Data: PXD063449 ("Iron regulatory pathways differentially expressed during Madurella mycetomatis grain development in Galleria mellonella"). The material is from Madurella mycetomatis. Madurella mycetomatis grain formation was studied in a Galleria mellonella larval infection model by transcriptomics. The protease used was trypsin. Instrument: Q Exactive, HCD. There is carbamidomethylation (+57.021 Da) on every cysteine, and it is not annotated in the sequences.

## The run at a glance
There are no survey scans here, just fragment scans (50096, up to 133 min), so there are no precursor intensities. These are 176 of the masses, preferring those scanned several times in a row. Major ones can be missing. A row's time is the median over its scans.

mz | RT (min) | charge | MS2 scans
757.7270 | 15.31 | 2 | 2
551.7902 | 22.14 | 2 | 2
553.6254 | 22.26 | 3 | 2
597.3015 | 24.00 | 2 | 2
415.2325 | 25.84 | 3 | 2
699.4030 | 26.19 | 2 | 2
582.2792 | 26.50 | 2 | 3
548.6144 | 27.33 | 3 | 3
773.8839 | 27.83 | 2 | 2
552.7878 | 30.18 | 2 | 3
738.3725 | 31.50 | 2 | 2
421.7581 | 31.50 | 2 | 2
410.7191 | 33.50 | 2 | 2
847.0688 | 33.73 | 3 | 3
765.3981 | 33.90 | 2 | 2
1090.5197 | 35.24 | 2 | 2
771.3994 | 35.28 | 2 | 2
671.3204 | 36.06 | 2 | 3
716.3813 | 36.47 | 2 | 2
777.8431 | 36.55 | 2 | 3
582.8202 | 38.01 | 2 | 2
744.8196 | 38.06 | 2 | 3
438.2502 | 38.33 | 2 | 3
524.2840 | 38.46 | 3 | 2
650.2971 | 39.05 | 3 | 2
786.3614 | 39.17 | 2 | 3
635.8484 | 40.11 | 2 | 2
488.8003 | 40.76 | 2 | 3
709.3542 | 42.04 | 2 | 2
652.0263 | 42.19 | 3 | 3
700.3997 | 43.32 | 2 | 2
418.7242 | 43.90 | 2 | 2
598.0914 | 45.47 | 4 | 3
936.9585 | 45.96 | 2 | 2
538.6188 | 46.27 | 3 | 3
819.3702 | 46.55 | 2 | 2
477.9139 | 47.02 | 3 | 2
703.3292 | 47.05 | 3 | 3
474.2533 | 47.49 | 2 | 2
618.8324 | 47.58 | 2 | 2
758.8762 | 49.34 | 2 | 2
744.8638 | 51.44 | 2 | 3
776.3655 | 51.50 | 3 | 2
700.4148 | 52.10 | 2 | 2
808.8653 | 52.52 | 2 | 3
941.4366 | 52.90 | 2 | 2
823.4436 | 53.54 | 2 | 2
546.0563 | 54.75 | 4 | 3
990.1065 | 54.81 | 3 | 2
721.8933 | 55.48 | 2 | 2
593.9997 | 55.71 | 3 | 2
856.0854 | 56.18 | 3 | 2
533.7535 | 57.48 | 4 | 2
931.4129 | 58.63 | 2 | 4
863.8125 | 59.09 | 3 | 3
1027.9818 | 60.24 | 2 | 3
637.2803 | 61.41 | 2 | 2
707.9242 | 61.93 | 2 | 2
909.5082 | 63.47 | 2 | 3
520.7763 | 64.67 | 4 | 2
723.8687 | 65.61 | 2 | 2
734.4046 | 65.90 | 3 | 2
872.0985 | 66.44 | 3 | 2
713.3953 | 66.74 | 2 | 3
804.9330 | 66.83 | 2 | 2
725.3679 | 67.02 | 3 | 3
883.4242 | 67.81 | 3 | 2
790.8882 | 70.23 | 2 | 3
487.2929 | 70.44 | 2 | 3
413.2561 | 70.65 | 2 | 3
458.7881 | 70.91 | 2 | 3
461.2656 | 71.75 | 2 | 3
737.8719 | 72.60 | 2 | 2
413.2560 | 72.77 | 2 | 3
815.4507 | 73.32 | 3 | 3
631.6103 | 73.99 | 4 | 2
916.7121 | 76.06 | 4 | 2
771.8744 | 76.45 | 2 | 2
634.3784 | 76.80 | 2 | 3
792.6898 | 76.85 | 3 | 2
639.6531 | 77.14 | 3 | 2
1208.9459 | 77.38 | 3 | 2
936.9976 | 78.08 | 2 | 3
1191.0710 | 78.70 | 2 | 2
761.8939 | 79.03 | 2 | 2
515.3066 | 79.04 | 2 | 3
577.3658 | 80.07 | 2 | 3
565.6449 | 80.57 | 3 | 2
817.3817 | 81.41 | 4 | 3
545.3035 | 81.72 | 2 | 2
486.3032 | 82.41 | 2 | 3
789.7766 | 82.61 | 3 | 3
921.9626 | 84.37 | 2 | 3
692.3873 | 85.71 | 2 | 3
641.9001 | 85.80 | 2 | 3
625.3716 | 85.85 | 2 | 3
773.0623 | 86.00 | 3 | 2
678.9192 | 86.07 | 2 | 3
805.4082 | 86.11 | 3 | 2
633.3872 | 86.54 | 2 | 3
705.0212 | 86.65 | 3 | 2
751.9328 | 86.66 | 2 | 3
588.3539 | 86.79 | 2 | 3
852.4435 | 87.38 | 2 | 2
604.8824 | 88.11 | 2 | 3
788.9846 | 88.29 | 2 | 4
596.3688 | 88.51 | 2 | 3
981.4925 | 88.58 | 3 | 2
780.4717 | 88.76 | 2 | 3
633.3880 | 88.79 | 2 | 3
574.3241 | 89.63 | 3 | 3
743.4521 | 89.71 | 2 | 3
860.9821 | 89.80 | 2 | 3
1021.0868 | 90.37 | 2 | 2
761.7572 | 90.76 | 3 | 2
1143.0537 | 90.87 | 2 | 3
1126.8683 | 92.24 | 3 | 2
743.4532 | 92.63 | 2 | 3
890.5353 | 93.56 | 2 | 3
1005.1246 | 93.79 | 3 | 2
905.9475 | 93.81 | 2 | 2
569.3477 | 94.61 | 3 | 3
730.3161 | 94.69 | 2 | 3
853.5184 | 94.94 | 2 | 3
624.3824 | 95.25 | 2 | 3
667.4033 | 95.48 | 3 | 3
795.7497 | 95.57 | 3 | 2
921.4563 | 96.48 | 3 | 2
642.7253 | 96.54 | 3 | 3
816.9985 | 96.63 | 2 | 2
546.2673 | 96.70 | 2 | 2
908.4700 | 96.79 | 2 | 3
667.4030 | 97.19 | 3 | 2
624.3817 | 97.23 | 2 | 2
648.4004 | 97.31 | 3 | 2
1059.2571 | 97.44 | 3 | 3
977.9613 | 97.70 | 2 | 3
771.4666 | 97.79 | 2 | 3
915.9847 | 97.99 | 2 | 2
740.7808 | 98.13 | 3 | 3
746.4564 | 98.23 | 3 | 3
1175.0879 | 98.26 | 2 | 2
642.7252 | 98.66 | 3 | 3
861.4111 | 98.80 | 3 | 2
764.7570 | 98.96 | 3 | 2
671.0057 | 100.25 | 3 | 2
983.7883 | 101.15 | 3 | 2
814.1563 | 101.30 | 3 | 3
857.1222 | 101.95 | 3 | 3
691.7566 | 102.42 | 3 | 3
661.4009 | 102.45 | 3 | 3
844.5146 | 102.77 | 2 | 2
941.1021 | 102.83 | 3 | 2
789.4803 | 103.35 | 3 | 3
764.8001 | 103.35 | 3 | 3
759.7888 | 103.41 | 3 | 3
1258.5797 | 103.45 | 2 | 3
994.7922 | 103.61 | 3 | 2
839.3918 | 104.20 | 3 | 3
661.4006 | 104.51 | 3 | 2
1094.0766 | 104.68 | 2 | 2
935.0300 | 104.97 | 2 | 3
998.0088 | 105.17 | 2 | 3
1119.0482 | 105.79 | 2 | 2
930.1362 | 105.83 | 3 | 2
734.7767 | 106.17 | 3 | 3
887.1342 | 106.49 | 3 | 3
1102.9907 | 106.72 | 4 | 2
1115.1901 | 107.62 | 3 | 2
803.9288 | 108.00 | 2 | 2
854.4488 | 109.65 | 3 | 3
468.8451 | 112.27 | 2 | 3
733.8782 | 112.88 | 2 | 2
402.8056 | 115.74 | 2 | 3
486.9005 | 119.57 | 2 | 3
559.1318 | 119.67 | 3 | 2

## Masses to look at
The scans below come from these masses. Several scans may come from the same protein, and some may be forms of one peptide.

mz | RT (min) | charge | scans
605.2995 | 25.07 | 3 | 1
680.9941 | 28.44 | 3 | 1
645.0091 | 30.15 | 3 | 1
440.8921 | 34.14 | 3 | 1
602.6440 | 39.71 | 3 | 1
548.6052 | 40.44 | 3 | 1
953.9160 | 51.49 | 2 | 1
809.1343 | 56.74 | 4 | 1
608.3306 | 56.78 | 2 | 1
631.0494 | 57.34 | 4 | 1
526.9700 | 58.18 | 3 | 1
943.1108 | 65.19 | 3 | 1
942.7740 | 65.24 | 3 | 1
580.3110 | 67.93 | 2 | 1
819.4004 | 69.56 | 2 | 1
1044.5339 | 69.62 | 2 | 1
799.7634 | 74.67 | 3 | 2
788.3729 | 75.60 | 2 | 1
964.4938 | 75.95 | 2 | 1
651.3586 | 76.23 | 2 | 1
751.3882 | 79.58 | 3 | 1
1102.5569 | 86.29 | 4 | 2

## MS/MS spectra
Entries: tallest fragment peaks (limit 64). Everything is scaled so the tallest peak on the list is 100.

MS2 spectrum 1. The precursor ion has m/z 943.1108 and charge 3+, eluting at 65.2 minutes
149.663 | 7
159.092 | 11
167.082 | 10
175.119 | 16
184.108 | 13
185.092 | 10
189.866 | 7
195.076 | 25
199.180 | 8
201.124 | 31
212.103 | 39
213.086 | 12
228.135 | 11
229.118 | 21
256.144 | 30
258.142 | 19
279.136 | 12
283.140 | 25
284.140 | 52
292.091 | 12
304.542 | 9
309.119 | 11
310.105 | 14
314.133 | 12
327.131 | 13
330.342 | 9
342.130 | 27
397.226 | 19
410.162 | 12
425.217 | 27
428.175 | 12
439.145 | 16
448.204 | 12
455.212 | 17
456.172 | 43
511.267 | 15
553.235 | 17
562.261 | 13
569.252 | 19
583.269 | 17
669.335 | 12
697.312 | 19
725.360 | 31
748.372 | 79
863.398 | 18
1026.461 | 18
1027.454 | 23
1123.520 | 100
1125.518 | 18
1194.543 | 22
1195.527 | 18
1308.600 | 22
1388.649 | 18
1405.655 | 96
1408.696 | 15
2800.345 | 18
Leading candidate: NPDELQPWLNVDPNAPYDSHVYSR picked at isotope +1 (prob. 98%)
Peak assignments:
159.09 W immonium
175.12 y1
184.11 a2
185.09 int(PD-CO)
195.08 b2-NH3
212.10 b2
213.09 int(PD)
228.14 int(LN)
256.14 int(PW-CO)
283.14 int(PNA)
284.14 int(PW)
309.12 b3-H2O
310.11 b3-NH3
327.13 b3
342.13 int(PDE)
397.23 int(PWL)
425.22 y3
428.18 a4
439.15 b4-NH3
455.21 int(PDEL)
456.17 b4
511.27 int(PWLN)
562.26 y9++
569.25 b5
583.27 int(PDELQ)
697.31 b6
725.36 int(PWLNVD)
748.37 y6
863.40 y7
1026.46 y8
1123.52 y9
1194.54 y10
1308.60 y11
1405.66 y12

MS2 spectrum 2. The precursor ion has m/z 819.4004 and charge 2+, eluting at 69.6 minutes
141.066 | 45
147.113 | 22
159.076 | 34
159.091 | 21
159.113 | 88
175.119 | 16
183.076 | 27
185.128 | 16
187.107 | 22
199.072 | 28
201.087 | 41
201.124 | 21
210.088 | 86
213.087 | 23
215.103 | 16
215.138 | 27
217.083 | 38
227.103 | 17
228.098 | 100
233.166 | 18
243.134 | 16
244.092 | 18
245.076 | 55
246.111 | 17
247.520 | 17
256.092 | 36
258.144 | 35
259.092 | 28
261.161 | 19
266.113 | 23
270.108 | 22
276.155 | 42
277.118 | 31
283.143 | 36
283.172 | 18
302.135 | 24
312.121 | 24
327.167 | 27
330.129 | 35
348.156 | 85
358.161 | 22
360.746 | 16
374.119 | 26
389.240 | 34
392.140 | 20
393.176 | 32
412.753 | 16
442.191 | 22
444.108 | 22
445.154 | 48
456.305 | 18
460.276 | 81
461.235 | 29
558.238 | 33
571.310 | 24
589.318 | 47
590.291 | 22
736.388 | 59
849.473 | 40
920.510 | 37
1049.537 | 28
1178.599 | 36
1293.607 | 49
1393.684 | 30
Leading candidate: GTSVDEEALFEALEK (prob. 99%)
Peak assignments:
141.07 b2-H2O
147.11 y1
159.08 b2
228.10 b3-H2O
246.11 b3
258.14 y2-H2O
276.16 y2
302.14 int(SVD)
312.12 int(EEA-H2O)
327.17 b4-H2O
330.13 int(EEA)
348.16 int(FEA)
374.12 int(DEE)
389.24 y3
442.19 b5-H2O
445.15 int(DEEA)
460.28 y4
571.31 y5-H2O
589.32 y5
736.39 y6
849.47 y7
920.51 y8
1178.60 y10
1293.61 y11

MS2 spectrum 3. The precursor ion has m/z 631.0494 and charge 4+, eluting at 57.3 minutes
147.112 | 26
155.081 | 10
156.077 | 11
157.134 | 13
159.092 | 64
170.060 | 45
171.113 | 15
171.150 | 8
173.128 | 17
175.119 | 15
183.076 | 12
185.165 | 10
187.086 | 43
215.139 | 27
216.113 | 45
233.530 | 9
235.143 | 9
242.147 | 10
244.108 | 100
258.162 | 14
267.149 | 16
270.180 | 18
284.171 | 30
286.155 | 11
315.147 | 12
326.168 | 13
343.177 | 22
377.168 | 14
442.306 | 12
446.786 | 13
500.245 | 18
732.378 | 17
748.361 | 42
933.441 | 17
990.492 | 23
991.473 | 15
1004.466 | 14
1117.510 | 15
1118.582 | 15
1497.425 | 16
Leading candidate: GWVWQAGCESELKEITFSEHK (prob. 90%)
Peak assignments:
147.11 y1
159.09 W immonium
215.14 int(IT)
216.11 a2
244.11 b2
284.17 y2
286.16 int(WV)
315.15 int(WQ)
343.18 b3
500.25 y4
748.36 y6
990.49 y8
1118.58 y9

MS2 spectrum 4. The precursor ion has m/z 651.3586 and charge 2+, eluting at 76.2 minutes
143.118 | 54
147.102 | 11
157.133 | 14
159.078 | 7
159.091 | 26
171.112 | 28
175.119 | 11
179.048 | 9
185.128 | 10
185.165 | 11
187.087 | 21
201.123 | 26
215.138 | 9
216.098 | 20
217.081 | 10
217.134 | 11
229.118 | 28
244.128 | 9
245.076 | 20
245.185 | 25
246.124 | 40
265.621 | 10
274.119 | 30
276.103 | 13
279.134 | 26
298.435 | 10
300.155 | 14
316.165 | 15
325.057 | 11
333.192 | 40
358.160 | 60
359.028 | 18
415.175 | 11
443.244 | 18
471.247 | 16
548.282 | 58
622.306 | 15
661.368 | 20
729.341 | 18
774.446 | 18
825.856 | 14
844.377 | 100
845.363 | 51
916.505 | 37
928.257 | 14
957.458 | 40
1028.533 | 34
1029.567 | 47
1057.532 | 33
Leading candidate: AVIDELISQWK (prob. 99%)
Peak assignments:
143.12 a2
159.09 W immonium
171.11 b2
316.17 y2-NH3
333.19 y2
358.16 int(IDE)
443.24 y7-H2O++
471.25 int(IDEL)
548.28 y4
661.37 y5
774.45 y6

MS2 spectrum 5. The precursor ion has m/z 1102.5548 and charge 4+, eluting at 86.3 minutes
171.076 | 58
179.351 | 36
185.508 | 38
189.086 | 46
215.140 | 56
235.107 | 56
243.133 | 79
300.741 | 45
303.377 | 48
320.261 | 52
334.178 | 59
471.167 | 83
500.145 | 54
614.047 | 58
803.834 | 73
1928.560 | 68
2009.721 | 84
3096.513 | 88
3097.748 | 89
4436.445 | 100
Leading candidate: no reliable match

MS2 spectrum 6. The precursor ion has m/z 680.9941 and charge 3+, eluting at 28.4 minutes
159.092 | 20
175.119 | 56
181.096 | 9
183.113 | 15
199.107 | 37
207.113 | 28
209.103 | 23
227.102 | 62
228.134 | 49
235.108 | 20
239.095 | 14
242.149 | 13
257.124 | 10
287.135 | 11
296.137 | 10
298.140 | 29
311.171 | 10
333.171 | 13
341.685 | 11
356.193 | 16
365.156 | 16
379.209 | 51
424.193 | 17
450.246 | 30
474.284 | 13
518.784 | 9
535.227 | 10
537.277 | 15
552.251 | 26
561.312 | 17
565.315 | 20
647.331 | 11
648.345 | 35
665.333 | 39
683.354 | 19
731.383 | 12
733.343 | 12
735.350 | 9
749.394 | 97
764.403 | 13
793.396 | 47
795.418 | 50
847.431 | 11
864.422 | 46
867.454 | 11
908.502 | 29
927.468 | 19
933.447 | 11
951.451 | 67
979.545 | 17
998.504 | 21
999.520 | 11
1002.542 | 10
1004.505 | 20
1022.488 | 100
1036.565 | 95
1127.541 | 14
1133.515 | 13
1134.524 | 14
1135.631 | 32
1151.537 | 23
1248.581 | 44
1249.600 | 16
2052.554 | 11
Leading candidate: IQHASQQPEASDTSSWLR (prob. 99%)
Peak assignments:
159.09 W immonium
175.12 y1
199.11 int(PE-CO)
209.10 int(HA)
227.10 int(PE)
242.15 b2
257.12 int(QQ)
287.14 int(ASQ)
296.14 int(HAS)
298.14 int(PEA)
333.17 b6++
379.21 b3
424.19 int(QHAS)
450.25 b4
474.28 y3
537.28 b5
561.31 y4
647.33 b6-H2O
648.35 y5
665.33 b6
731.38 y6-H2O
749.39 y6
793.40 b7
864.42 y7
933.45 y8-H2O
951.45 y8
1022.49 y9
1133.52 y10-H2O
1134.52 y10-H2O iso1
1151.54 y10
1248.58 y11

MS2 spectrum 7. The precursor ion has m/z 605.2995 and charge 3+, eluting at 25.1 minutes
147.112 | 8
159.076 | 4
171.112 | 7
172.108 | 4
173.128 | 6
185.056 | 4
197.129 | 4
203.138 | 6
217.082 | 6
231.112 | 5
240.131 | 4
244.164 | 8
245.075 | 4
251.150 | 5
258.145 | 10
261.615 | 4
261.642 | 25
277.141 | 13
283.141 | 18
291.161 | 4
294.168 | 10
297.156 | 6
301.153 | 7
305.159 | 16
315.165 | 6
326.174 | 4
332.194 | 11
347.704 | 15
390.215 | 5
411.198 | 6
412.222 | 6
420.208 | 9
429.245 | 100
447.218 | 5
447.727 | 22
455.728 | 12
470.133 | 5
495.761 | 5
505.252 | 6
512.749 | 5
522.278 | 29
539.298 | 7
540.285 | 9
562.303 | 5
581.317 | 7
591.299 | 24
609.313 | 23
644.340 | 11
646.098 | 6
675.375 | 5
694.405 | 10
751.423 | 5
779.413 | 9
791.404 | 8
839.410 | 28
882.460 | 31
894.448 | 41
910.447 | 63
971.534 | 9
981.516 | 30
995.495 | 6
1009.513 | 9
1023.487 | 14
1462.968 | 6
Leading candidate: HRIDSLGDEFSQPGQK (prob. 99%)
Peak assignments:
147.11 y1
171.11 int(LG)
217.08 int(DE-CO)
245.08 int(DE)
258.15 y2-NH3
261.64 b4++
277.14 b2-NH3
283.14 int(QPG)
294.17 b2
305.16 b5++
315.17 y3-NH3
332.19 y3
390.22 b7++
411.20 int(QPGQ)
412.22 y4-NH3
429.25 y4
447.73 b8++
505.25 b4-NH3
522.28 b4
540.29 y5-NH3
581.32 a5
591.30 b5-H2O
609.31 b5
644.34 y6
751.42 a7
779.41 b7
791.40 y7
894.45 b8
995.50 a9
1023.49 b9

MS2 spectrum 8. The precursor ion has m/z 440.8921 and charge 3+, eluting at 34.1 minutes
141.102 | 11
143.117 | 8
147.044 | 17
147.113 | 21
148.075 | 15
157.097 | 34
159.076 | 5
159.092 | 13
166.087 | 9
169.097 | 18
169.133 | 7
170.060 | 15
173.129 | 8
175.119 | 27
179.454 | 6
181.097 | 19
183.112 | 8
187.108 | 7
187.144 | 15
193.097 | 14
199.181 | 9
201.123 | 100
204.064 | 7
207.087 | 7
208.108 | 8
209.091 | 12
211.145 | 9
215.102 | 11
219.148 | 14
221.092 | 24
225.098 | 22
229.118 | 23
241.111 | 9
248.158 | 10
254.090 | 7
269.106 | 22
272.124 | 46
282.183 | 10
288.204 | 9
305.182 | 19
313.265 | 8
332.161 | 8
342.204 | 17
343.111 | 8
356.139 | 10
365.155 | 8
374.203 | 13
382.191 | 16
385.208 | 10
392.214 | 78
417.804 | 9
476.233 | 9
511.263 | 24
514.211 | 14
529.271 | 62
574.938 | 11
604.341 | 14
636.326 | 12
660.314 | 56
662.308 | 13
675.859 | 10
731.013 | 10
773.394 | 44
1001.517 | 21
Leading candidate: YGVDIIMHSGTK (prob. 99%)
Peak assignments:
147.11 y1
193.10 a2
221.09 b2
248.16 y2
272.12 int(GVD)
305.18 y3
342.20 int(DII)
356.14 int(MHS)
374.20 y4-H2O
382.19 int(IMH)
385.21 int(GVDI)
392.21 y4
511.26 y5-H2O
529.27 y5
660.31 y6
773.39 y7
1001.52 y9

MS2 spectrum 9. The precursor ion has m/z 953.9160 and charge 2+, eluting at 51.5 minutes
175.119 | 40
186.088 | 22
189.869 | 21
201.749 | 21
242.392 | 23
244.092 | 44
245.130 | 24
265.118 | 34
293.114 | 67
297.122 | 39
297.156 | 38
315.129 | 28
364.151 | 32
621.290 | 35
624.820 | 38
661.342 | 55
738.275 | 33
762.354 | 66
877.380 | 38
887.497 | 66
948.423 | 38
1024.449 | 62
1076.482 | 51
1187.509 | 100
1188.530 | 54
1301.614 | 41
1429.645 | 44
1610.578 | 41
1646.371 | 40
Leading candidate: YEGQELYFDNNEMVR (prob. 99%)
Peak assignments:
175.12 y1
265.12 a2
293.11 b2
315.13 int(EGQ)
762.35 y6
877.38 y7
1024.45 y8
1187.51 y9
1429.65 y11

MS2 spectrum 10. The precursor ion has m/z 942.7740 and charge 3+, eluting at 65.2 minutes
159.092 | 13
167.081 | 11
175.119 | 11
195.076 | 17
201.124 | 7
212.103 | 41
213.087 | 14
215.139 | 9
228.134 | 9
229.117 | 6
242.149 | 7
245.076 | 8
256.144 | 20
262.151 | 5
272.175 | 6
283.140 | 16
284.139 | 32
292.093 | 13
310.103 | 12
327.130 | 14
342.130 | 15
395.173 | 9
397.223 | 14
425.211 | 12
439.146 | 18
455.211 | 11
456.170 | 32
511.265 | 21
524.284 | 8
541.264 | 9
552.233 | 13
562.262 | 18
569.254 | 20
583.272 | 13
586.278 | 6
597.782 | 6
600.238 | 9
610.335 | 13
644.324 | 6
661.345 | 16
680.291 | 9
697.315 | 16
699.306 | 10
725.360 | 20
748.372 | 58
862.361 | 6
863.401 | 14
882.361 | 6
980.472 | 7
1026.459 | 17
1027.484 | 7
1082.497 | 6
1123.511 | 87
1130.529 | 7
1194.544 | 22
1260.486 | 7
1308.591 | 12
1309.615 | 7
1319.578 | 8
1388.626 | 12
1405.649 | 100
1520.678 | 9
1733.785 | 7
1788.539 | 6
Leading candidate: NPDELQPWLNVDPNAPYDSHVYSR (prob. 99%)
Peak assignments:
159.09 W immonium
175.12 y1
195.08 b2-NH3
212.10 b2
213.09 int(PD)
228.13 int(LN)
242.15 int(LQ)
245.08 int(DE)
256.14 int(PW-CO)
262.15 y2
283.14 int(PNA)
284.14 int(PW)
310.10 b3-NH3
327.13 b3
342.13 int(PDE)
397.22 int(PWL)
425.21 y3
439.15 b4-NH3
455.21 int(PDEL)
456.17 b4
511.27 int(PWLN)
524.28 y4
541.26 a5
552.23 b5-NH3
562.26 y9++
569.25 b5
583.27 int(PDELQ)
597.78 y10++
600.24 int(PYDSH)
610.34 int(PWLNV)
644.32 y5-NH3
661.35 y5
680.29 b6-NH3
697.32 b6
699.31 int(PYDSHV)
725.36 int(PWLNVD)
748.37 y6
863.40 y7
1026.46 y8
1123.51 y9
1194.54 y10
1308.59 y11
1388.63 y12-NH3
1405.65 y12
1520.68 y13
1733.79 y15

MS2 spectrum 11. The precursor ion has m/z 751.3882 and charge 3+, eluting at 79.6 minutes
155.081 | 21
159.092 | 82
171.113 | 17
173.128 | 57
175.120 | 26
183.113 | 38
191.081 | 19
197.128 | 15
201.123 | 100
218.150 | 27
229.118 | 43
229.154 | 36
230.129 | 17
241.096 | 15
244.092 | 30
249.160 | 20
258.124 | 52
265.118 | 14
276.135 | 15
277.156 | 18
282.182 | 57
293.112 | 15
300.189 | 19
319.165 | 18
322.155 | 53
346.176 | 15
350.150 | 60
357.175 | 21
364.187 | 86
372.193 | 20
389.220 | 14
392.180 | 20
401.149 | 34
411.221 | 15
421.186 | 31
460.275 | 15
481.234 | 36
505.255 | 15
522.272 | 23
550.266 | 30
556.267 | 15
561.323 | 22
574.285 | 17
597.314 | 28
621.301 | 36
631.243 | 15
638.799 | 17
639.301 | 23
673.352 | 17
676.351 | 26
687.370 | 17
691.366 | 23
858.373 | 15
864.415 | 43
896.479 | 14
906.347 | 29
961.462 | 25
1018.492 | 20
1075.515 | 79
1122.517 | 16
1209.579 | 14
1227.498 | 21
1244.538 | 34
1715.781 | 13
Leading candidate: no reliable match

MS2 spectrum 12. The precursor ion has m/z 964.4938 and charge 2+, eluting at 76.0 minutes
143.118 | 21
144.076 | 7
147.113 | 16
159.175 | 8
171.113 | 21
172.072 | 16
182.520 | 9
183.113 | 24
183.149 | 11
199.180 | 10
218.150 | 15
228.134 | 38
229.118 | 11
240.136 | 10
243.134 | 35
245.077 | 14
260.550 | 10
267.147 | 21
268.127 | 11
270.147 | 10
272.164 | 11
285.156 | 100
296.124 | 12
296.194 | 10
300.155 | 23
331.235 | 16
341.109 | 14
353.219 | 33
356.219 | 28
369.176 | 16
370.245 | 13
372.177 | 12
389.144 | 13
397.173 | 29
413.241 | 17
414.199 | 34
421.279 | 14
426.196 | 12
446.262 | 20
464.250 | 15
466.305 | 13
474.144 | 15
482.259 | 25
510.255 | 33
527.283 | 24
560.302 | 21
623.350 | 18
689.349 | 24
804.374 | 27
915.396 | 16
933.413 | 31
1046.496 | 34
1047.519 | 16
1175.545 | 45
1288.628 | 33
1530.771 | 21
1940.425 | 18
Leading candidate: LNGLELLELEDENDLAK (prob. 99%)
Peak assignments:
143.12 int(GL-CO)
144.08 int(NG-CO)
147.11 y1
171.11 int(GL)
172.07 int(NG)
218.15 y2
228.13 b2
229.12 int(DL)
243.13 int(LE)
245.08 int(ED)
267.15 b3-H2O
268.13 b3-NH3
285.16 b3
300.16 int(GLE)
331.24 y3
356.22 int(LEL)
372.18 int(ELE)
413.24 int(GLEL)
414.20 int(NGLE)
446.26 y4
474.14 int(DEND)
510.26 b5-NH3
527.28 b5
560.30 y5
689.35 y6
804.37 y7
915.40 y8-H2O
933.41 y8
1046.50 y9
1175.55 y10
1288.63 y11
1530.77 y13

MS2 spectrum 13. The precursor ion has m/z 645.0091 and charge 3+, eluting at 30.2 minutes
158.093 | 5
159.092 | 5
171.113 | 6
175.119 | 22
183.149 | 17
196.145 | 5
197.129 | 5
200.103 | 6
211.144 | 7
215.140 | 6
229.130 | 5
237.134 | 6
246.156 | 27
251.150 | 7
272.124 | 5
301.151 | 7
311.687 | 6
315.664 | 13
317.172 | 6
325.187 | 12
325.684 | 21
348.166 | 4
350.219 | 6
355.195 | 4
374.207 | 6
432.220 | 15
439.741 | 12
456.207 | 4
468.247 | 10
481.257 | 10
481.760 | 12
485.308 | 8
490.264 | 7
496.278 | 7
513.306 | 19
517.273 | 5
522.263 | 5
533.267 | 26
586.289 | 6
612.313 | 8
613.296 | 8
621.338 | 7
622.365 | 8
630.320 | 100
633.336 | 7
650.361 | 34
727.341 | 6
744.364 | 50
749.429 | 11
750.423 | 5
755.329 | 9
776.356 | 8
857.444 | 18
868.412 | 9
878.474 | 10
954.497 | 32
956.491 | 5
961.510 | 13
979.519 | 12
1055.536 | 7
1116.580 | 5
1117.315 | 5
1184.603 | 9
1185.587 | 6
Leading candidate: KGDVIHVETPLNPTGEAR (prob. 99%)
Peak assignments:
158.09 y1-NH3
175.12 y1
183.15 int(PL-CO)
211.14 int(PL)
229.13 y2-NH3
237.13 int(HV)
246.16 y2
251.15 int(IH)
272.12 int(GDV)
301.15 b3
315.66 y6++
317.17 b6-NH3++
325.19 int(PLN)
325.68 b6++
350.22 int(VIH)
432.22 y4
439.74 b8++
456.21 int(PTGEA)
481.26 b9-H2O++
485.31 a5
490.26 b9++
496.28 b5-NH3
513.31 b5
533.27 y5
612.31 y6-H2O
613.30 y6-NH3
622.37 a6
630.32 y6
633.34 b6-NH3
650.36 b6
727.34 y7-NH3
744.36 y7
749.43 b7
857.44 y8
878.47 b8
954.50 y9
961.51 b9-H2O
979.52 b9

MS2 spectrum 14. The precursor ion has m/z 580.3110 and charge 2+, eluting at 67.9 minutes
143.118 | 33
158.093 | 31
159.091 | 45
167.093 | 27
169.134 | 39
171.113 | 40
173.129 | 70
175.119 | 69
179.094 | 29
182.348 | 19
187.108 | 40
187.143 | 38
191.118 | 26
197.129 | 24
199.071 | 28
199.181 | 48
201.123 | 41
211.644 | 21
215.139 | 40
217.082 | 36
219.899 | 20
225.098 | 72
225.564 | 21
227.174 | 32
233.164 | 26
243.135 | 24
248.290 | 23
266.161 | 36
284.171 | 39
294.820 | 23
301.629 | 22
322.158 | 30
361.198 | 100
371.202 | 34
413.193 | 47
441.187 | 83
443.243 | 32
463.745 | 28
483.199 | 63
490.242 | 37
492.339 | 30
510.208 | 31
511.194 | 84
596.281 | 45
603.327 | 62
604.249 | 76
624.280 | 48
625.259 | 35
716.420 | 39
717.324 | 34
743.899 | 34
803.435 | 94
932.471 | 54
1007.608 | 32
Leading candidate: GGIESLIEWR (prob. 99%)
Peak assignments:
158.09 y1-NH3
159.09 W immonium
175.12 y1
361.20 y2
490.24 y3
603.33 y4
716.42 y5
803.44 y6
932.47 y7

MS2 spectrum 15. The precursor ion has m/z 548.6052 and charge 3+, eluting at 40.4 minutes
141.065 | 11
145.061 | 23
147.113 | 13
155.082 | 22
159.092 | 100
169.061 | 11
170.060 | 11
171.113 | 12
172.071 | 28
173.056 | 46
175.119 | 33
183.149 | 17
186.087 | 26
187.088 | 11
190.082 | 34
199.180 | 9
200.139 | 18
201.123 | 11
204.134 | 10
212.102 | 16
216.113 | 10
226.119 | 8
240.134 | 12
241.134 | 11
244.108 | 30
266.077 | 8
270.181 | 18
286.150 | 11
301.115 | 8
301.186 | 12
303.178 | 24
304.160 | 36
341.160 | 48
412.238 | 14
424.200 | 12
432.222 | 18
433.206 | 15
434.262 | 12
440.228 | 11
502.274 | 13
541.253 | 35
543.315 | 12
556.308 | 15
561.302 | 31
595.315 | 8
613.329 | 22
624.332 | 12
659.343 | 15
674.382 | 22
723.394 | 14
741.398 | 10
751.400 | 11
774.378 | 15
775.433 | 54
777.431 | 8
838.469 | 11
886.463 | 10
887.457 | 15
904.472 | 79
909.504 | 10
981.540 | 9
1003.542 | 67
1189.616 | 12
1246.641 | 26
Leading candidate: DGQPGWVETLKEER (prob. 99%)
Peak assignments:
145.06 a2
155.08 int(PG)
159.09 W immonium
173.06 b2
175.12 y1
186.09 int(GQ)
216.11 int(GW-CO)
226.12 int(QP)
244.11 int(GW)
286.15 y2-H2O
301.12 b3
304.16 y2
341.16 int(PGW)
433.21 y3
440.23 int(PGWV)
502.27 y8++
561.30 y4
595.32 y9++
674.38 y5
775.43 y6
886.46 y7-H2O
904.47 y7
1003.54 y8
1189.62 y9
1246.64 y10

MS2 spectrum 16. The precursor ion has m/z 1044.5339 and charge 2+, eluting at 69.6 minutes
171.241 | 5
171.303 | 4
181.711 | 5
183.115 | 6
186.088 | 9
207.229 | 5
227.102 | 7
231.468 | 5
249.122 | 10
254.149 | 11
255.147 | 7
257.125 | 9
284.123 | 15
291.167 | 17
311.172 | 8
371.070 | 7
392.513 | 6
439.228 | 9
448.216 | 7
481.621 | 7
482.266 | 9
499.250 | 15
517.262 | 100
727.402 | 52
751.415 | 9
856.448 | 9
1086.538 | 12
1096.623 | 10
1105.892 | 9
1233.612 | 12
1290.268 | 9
Leading candidate: GTIGGAALDVFETEPLPEGSK (prob. 90%)
Peak assignments:
186.09 int(GGA)
227.10 int(EP)
254.15 b3-H2O
257.13 int(GGAA)
284.12 int(PEG)
291.17 y3
311.17 b4-H2O
439.23 b6-H2O
499.25 y5-H2O
517.26 y5
727.40 y7
856.45 y8
1086.54 y10
1233.61 y11

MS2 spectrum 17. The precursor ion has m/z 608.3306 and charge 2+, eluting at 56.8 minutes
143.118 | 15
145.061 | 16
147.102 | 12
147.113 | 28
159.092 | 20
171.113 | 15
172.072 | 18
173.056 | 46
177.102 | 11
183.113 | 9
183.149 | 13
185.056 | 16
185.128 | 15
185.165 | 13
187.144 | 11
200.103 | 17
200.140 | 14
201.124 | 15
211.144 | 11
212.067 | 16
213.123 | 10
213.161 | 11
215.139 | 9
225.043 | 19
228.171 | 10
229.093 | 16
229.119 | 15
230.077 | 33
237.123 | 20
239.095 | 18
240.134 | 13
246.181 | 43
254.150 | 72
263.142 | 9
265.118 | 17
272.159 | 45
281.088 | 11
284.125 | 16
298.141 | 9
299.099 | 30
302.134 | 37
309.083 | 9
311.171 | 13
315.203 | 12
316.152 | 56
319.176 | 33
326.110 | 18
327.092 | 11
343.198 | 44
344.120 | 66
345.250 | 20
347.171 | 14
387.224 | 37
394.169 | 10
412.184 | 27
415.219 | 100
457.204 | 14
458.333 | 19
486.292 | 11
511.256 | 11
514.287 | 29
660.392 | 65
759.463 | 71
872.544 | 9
Leading candidate: DGGNIVSDLVVK (prob. 99%)
Peak assignments:
145.06 a2
147.11 y1
173.06 b2
212.07 b3-H2O
228.17 y2-H2O
229.09 int(GGN)
230.08 b3
246.18 y2
284.13 int(VSD-H2O)
298.14 int(SDL-H2O)
302.13 int(VSD)
316.15 int(SDL)
326.11 b4-H2O
327.09 b4-NH3
344.12 b4
345.25 y3
415.22 int(IVSD)
457.20 b5
458.33 y4
660.39 y6
759.46 y7
872.54 y8

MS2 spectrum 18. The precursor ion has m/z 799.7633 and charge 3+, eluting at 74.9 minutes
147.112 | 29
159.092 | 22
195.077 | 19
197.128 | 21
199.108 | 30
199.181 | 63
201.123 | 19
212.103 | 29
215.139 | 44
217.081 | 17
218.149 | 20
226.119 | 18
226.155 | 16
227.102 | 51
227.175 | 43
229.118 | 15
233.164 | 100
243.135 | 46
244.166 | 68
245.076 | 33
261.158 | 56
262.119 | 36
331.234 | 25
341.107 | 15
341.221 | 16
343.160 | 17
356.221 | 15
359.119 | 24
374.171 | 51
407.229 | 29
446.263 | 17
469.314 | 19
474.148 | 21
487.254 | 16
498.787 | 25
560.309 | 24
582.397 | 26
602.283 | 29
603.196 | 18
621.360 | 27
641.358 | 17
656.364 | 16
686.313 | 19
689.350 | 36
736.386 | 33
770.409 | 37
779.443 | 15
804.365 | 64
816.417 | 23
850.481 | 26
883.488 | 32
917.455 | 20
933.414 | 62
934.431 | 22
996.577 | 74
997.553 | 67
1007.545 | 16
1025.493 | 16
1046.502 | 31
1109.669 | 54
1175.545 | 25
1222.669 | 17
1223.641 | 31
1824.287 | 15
Against scan 12, the neutral mass is about 469.30 Da heavier. Recurring here: that scan's y3, y4, y5, y6, y7, y8, y9 and y10. Moved by the same mass: that scan's b5 to 996.58 (b9 here).
Leading candidate: LINKLN[+0.9840]GLELLELEDENDLAK (prob. 90%)
Peak assignments:
147.11 y1
199.18 a2
201.12 y2-NH3
218.15 y2
226.16 b4-H2O++
227.18 b2
331.23 y3
341.11 int(DEN-H2O)
341.22 b3
343.16 int(NDL)
356.22 int(LEL)
359.12 int(DEN)
446.26 y4
469.31 b4
474.15 int(DEND)
498.79 b9++
560.31 y5
582.40 b5
689.35 y6
804.37 y7
933.41 y8
996.58 b9
1046.50 y9
1109.67 b10
1175.55 y10

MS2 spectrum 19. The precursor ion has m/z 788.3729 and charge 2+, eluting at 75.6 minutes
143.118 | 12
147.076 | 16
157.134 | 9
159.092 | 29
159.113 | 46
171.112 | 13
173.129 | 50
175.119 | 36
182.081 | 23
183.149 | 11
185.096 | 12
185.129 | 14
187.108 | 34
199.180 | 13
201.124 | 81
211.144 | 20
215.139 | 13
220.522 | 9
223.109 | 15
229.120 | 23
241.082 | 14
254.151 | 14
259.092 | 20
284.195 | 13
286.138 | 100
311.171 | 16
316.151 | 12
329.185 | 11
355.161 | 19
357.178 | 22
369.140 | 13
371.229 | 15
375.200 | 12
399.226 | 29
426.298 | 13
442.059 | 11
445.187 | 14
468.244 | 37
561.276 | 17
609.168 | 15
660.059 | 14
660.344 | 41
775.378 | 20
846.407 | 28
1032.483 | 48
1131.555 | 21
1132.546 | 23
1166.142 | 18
Leading candidate: SVEEVWADVWAER (prob. 99%)
Peak assignments:
159.09 W immonium
159.11 a2
175.12 y1
187.11 b2
286.14 int(ADV)
316.15 b3
375.20 y3
445.19 b4
561.28 y4
660.34 y5
775.38 y6
846.41 y7
1032.48 y8
1131.56 y9

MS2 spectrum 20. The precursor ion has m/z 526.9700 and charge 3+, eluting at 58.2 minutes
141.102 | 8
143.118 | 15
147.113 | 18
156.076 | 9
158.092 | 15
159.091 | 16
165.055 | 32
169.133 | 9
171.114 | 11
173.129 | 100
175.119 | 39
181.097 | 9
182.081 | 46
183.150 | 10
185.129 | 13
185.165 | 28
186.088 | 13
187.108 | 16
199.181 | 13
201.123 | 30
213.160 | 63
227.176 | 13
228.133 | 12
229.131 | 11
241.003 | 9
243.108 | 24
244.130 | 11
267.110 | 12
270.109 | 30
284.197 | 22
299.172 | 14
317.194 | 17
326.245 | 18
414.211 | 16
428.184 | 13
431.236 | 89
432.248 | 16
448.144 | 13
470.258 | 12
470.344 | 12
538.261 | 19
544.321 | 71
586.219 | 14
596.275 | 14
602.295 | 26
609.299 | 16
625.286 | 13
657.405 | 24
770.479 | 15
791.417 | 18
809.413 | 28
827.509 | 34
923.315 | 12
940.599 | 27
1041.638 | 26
Leading candidate: TVAEHTLGLLLNAAR (prob. 99%)
Peak assignments:
143.12 int(VA-CO)
158.09 y1-NH3
171.11 int(VA)
173.13 a2
175.12 y1
186.09 int(NA)
199.18 int(LL-CO)
201.12 b2
227.18 int(LL)
228.13 int(LN)
229.13 y2-NH3
267.11 int(EH)
284.20 int(LGL)
299.17 int(LNA)
317.19 y3
414.21 y4-NH3
431.24 y4
538.26 b5
544.32 y5
657.41 y6
770.48 y7
809.41 b8
827.51 y8
940.60 y9
1041.64 y10

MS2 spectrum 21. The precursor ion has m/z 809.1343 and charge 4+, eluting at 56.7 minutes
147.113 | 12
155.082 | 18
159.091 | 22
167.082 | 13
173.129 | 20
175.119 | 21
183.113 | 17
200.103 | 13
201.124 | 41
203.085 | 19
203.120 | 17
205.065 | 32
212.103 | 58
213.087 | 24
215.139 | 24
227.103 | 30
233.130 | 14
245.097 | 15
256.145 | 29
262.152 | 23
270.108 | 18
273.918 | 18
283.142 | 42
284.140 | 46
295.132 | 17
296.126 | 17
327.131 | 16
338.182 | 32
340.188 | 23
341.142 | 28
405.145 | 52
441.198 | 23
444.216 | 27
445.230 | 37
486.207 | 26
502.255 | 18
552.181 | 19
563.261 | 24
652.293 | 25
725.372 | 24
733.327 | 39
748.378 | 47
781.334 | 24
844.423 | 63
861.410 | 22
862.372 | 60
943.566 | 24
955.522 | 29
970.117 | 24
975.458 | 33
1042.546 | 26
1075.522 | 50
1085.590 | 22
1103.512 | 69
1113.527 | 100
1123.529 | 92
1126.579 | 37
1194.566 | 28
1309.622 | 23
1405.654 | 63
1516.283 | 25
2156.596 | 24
Leading candidate: YSRNPDELQPWLNVDPNAPYDSHVYSR picked at isotope +1 (prob. 90%)
Peak assignments:
159.09 W immonium
175.12 y1
262.15 y2
283.14 int(PNA)
327.13 int(NPD)
733.33 b6
748.38 y6
862.37 b7
975.46 b8
1075.52 a9
1103.51 b9
1123.53 y9
1194.57 y10
1405.65 y12

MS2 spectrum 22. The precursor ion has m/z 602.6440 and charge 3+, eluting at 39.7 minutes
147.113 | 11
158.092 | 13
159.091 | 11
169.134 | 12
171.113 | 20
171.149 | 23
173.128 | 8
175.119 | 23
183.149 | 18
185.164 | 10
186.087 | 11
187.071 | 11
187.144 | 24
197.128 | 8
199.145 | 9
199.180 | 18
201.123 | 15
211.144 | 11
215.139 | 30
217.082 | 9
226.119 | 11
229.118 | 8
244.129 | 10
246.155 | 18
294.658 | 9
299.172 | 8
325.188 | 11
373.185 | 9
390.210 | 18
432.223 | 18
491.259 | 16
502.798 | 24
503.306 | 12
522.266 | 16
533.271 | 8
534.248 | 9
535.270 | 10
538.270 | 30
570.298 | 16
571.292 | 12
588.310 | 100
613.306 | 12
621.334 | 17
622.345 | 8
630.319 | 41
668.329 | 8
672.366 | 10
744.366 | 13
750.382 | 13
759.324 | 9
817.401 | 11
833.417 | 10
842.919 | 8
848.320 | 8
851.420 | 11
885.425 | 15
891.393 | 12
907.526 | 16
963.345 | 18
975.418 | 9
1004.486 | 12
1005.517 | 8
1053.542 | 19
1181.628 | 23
Leading candidate: GDVIHVETPLNPTGEAR picked at isotope +1 (prob. 99%)
Peak assignments:
158.09 y1-NH3
175.12 y1
244.13 a3
246.16 y2
325.19 int(PLN)
432.22 y4
522.27 b5
533.27 y5
588.31 b11++
613.31 y6-NH3
621.33 b6
630.32 y6
744.37 y7
750.38 b7
833.42 b8-H2O
851.42 b8

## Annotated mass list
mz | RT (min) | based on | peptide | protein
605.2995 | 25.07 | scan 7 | HRIDSLGDEFSQPGQK | RRM domain-containing protein (A0A175WDB3)
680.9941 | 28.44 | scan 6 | IQHASQQPEASDTSSWLR | Cystathionine gamma-lyase (A0A175VW34)
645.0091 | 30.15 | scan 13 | KGDVIHVETPLNPTGEAR | Cystathionine gamma-lyase (A0A175VW34)
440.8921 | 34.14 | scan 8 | YGVDIIMHSGTK | Cystathionine gamma-lyase (A0A175VW34)
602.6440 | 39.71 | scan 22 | GDVIHVETPLNPTGEAR picked at isotope +1 | Cystathionine gamma-lyase (A0A175VW34)
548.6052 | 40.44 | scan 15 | DGQPGWVETLKEER | Cystathionine gamma-lyase (A0A175VW34)
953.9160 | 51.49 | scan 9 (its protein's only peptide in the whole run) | YEGQELYFDNNEMVR | DNA-directed RNA polymerase subunit (A0A175VPF3) (rests on one peptide)
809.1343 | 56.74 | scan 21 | YSRNPDELQPWLNVDPNAPYDSHVYSR picked at isotope +1 | Cystathionine gamma-lyase (A0A175VW34)
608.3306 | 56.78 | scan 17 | DGGNIVSDLVVK | Cystathionine gamma-lyase (A0A175VW34)
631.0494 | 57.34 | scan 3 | GWVWQAGCESELKEITFSEHK | RRM domain-containing protein (A0A175WDB3)
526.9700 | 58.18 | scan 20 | TVAEHTLGLLLNAAR | D-2-hydroxyacid dehydrogenase (A0A175WFV9)
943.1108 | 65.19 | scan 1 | NPDELQPWLNVDPNAPYDSHVYSR picked at isotope +1 | Cystathionine gamma-lyase (A0A175VW34)
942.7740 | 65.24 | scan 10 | NPDELQPWLNVDPNAPYDSHVYSR | Cystathionine gamma-lyase (A0A175VW34)
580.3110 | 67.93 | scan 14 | GGIESLIEWR | Cystathionine gamma-lyase (A0A175VW34)
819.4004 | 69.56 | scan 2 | GTSVDEEALFEALEK | D-2-hydroxyacid dehydrogenase (A0A175WFV9)
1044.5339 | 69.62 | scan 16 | GTIGGAALDVFETEPLPEGSK | D-2-hydroxyacid dehydrogenase (A0A175WFV9)
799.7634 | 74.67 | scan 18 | LINKLN[+0.9840]GLELLELEDENDLAK | Cystathionine gamma-lyase (A0A175VW34)
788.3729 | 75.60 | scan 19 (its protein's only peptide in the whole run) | SVEEVWADVWAER | Cargo-transport protein ypp1 (A0A175VZZ7) (rests on one peptide)
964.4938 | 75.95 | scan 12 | LNGLELLELEDENDLAK | Cystathionine gamma-lyase (A0A175VW34)
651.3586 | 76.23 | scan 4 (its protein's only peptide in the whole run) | AVIDELISQWK | Palmitoyltransferase (A0A175WCK9) (rests on one peptide)
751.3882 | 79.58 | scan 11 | no label | -
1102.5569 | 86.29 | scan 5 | no label | -

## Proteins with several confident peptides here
- Scans 1, 6, 8, 10, 12, 13, 14, 15, 17, 18, 21 and 22: 11 peptides of Cystathionine gamma-lyase (MMYC01_207497, A0A175VW34). These scans cover residues 52-78, 136-156, 159-176, 209-220, 244-257, 303-332 and 370-379 of its 420 residues.
- Scans 2, 16 and 20: 3 peptides of D-2-hydroxyacid dehydrogenase (MMYC01_200854, A0A175WFV9). These scans cover residues 99-113 and 239-274 of its 316 residues.
- Scans 3 and 7: 2 peptides of RRM domain-containing protein (MMYC01_202069, A0A175WDB3). These scans cover residues 112-132 and 156-171 of its 375 residues.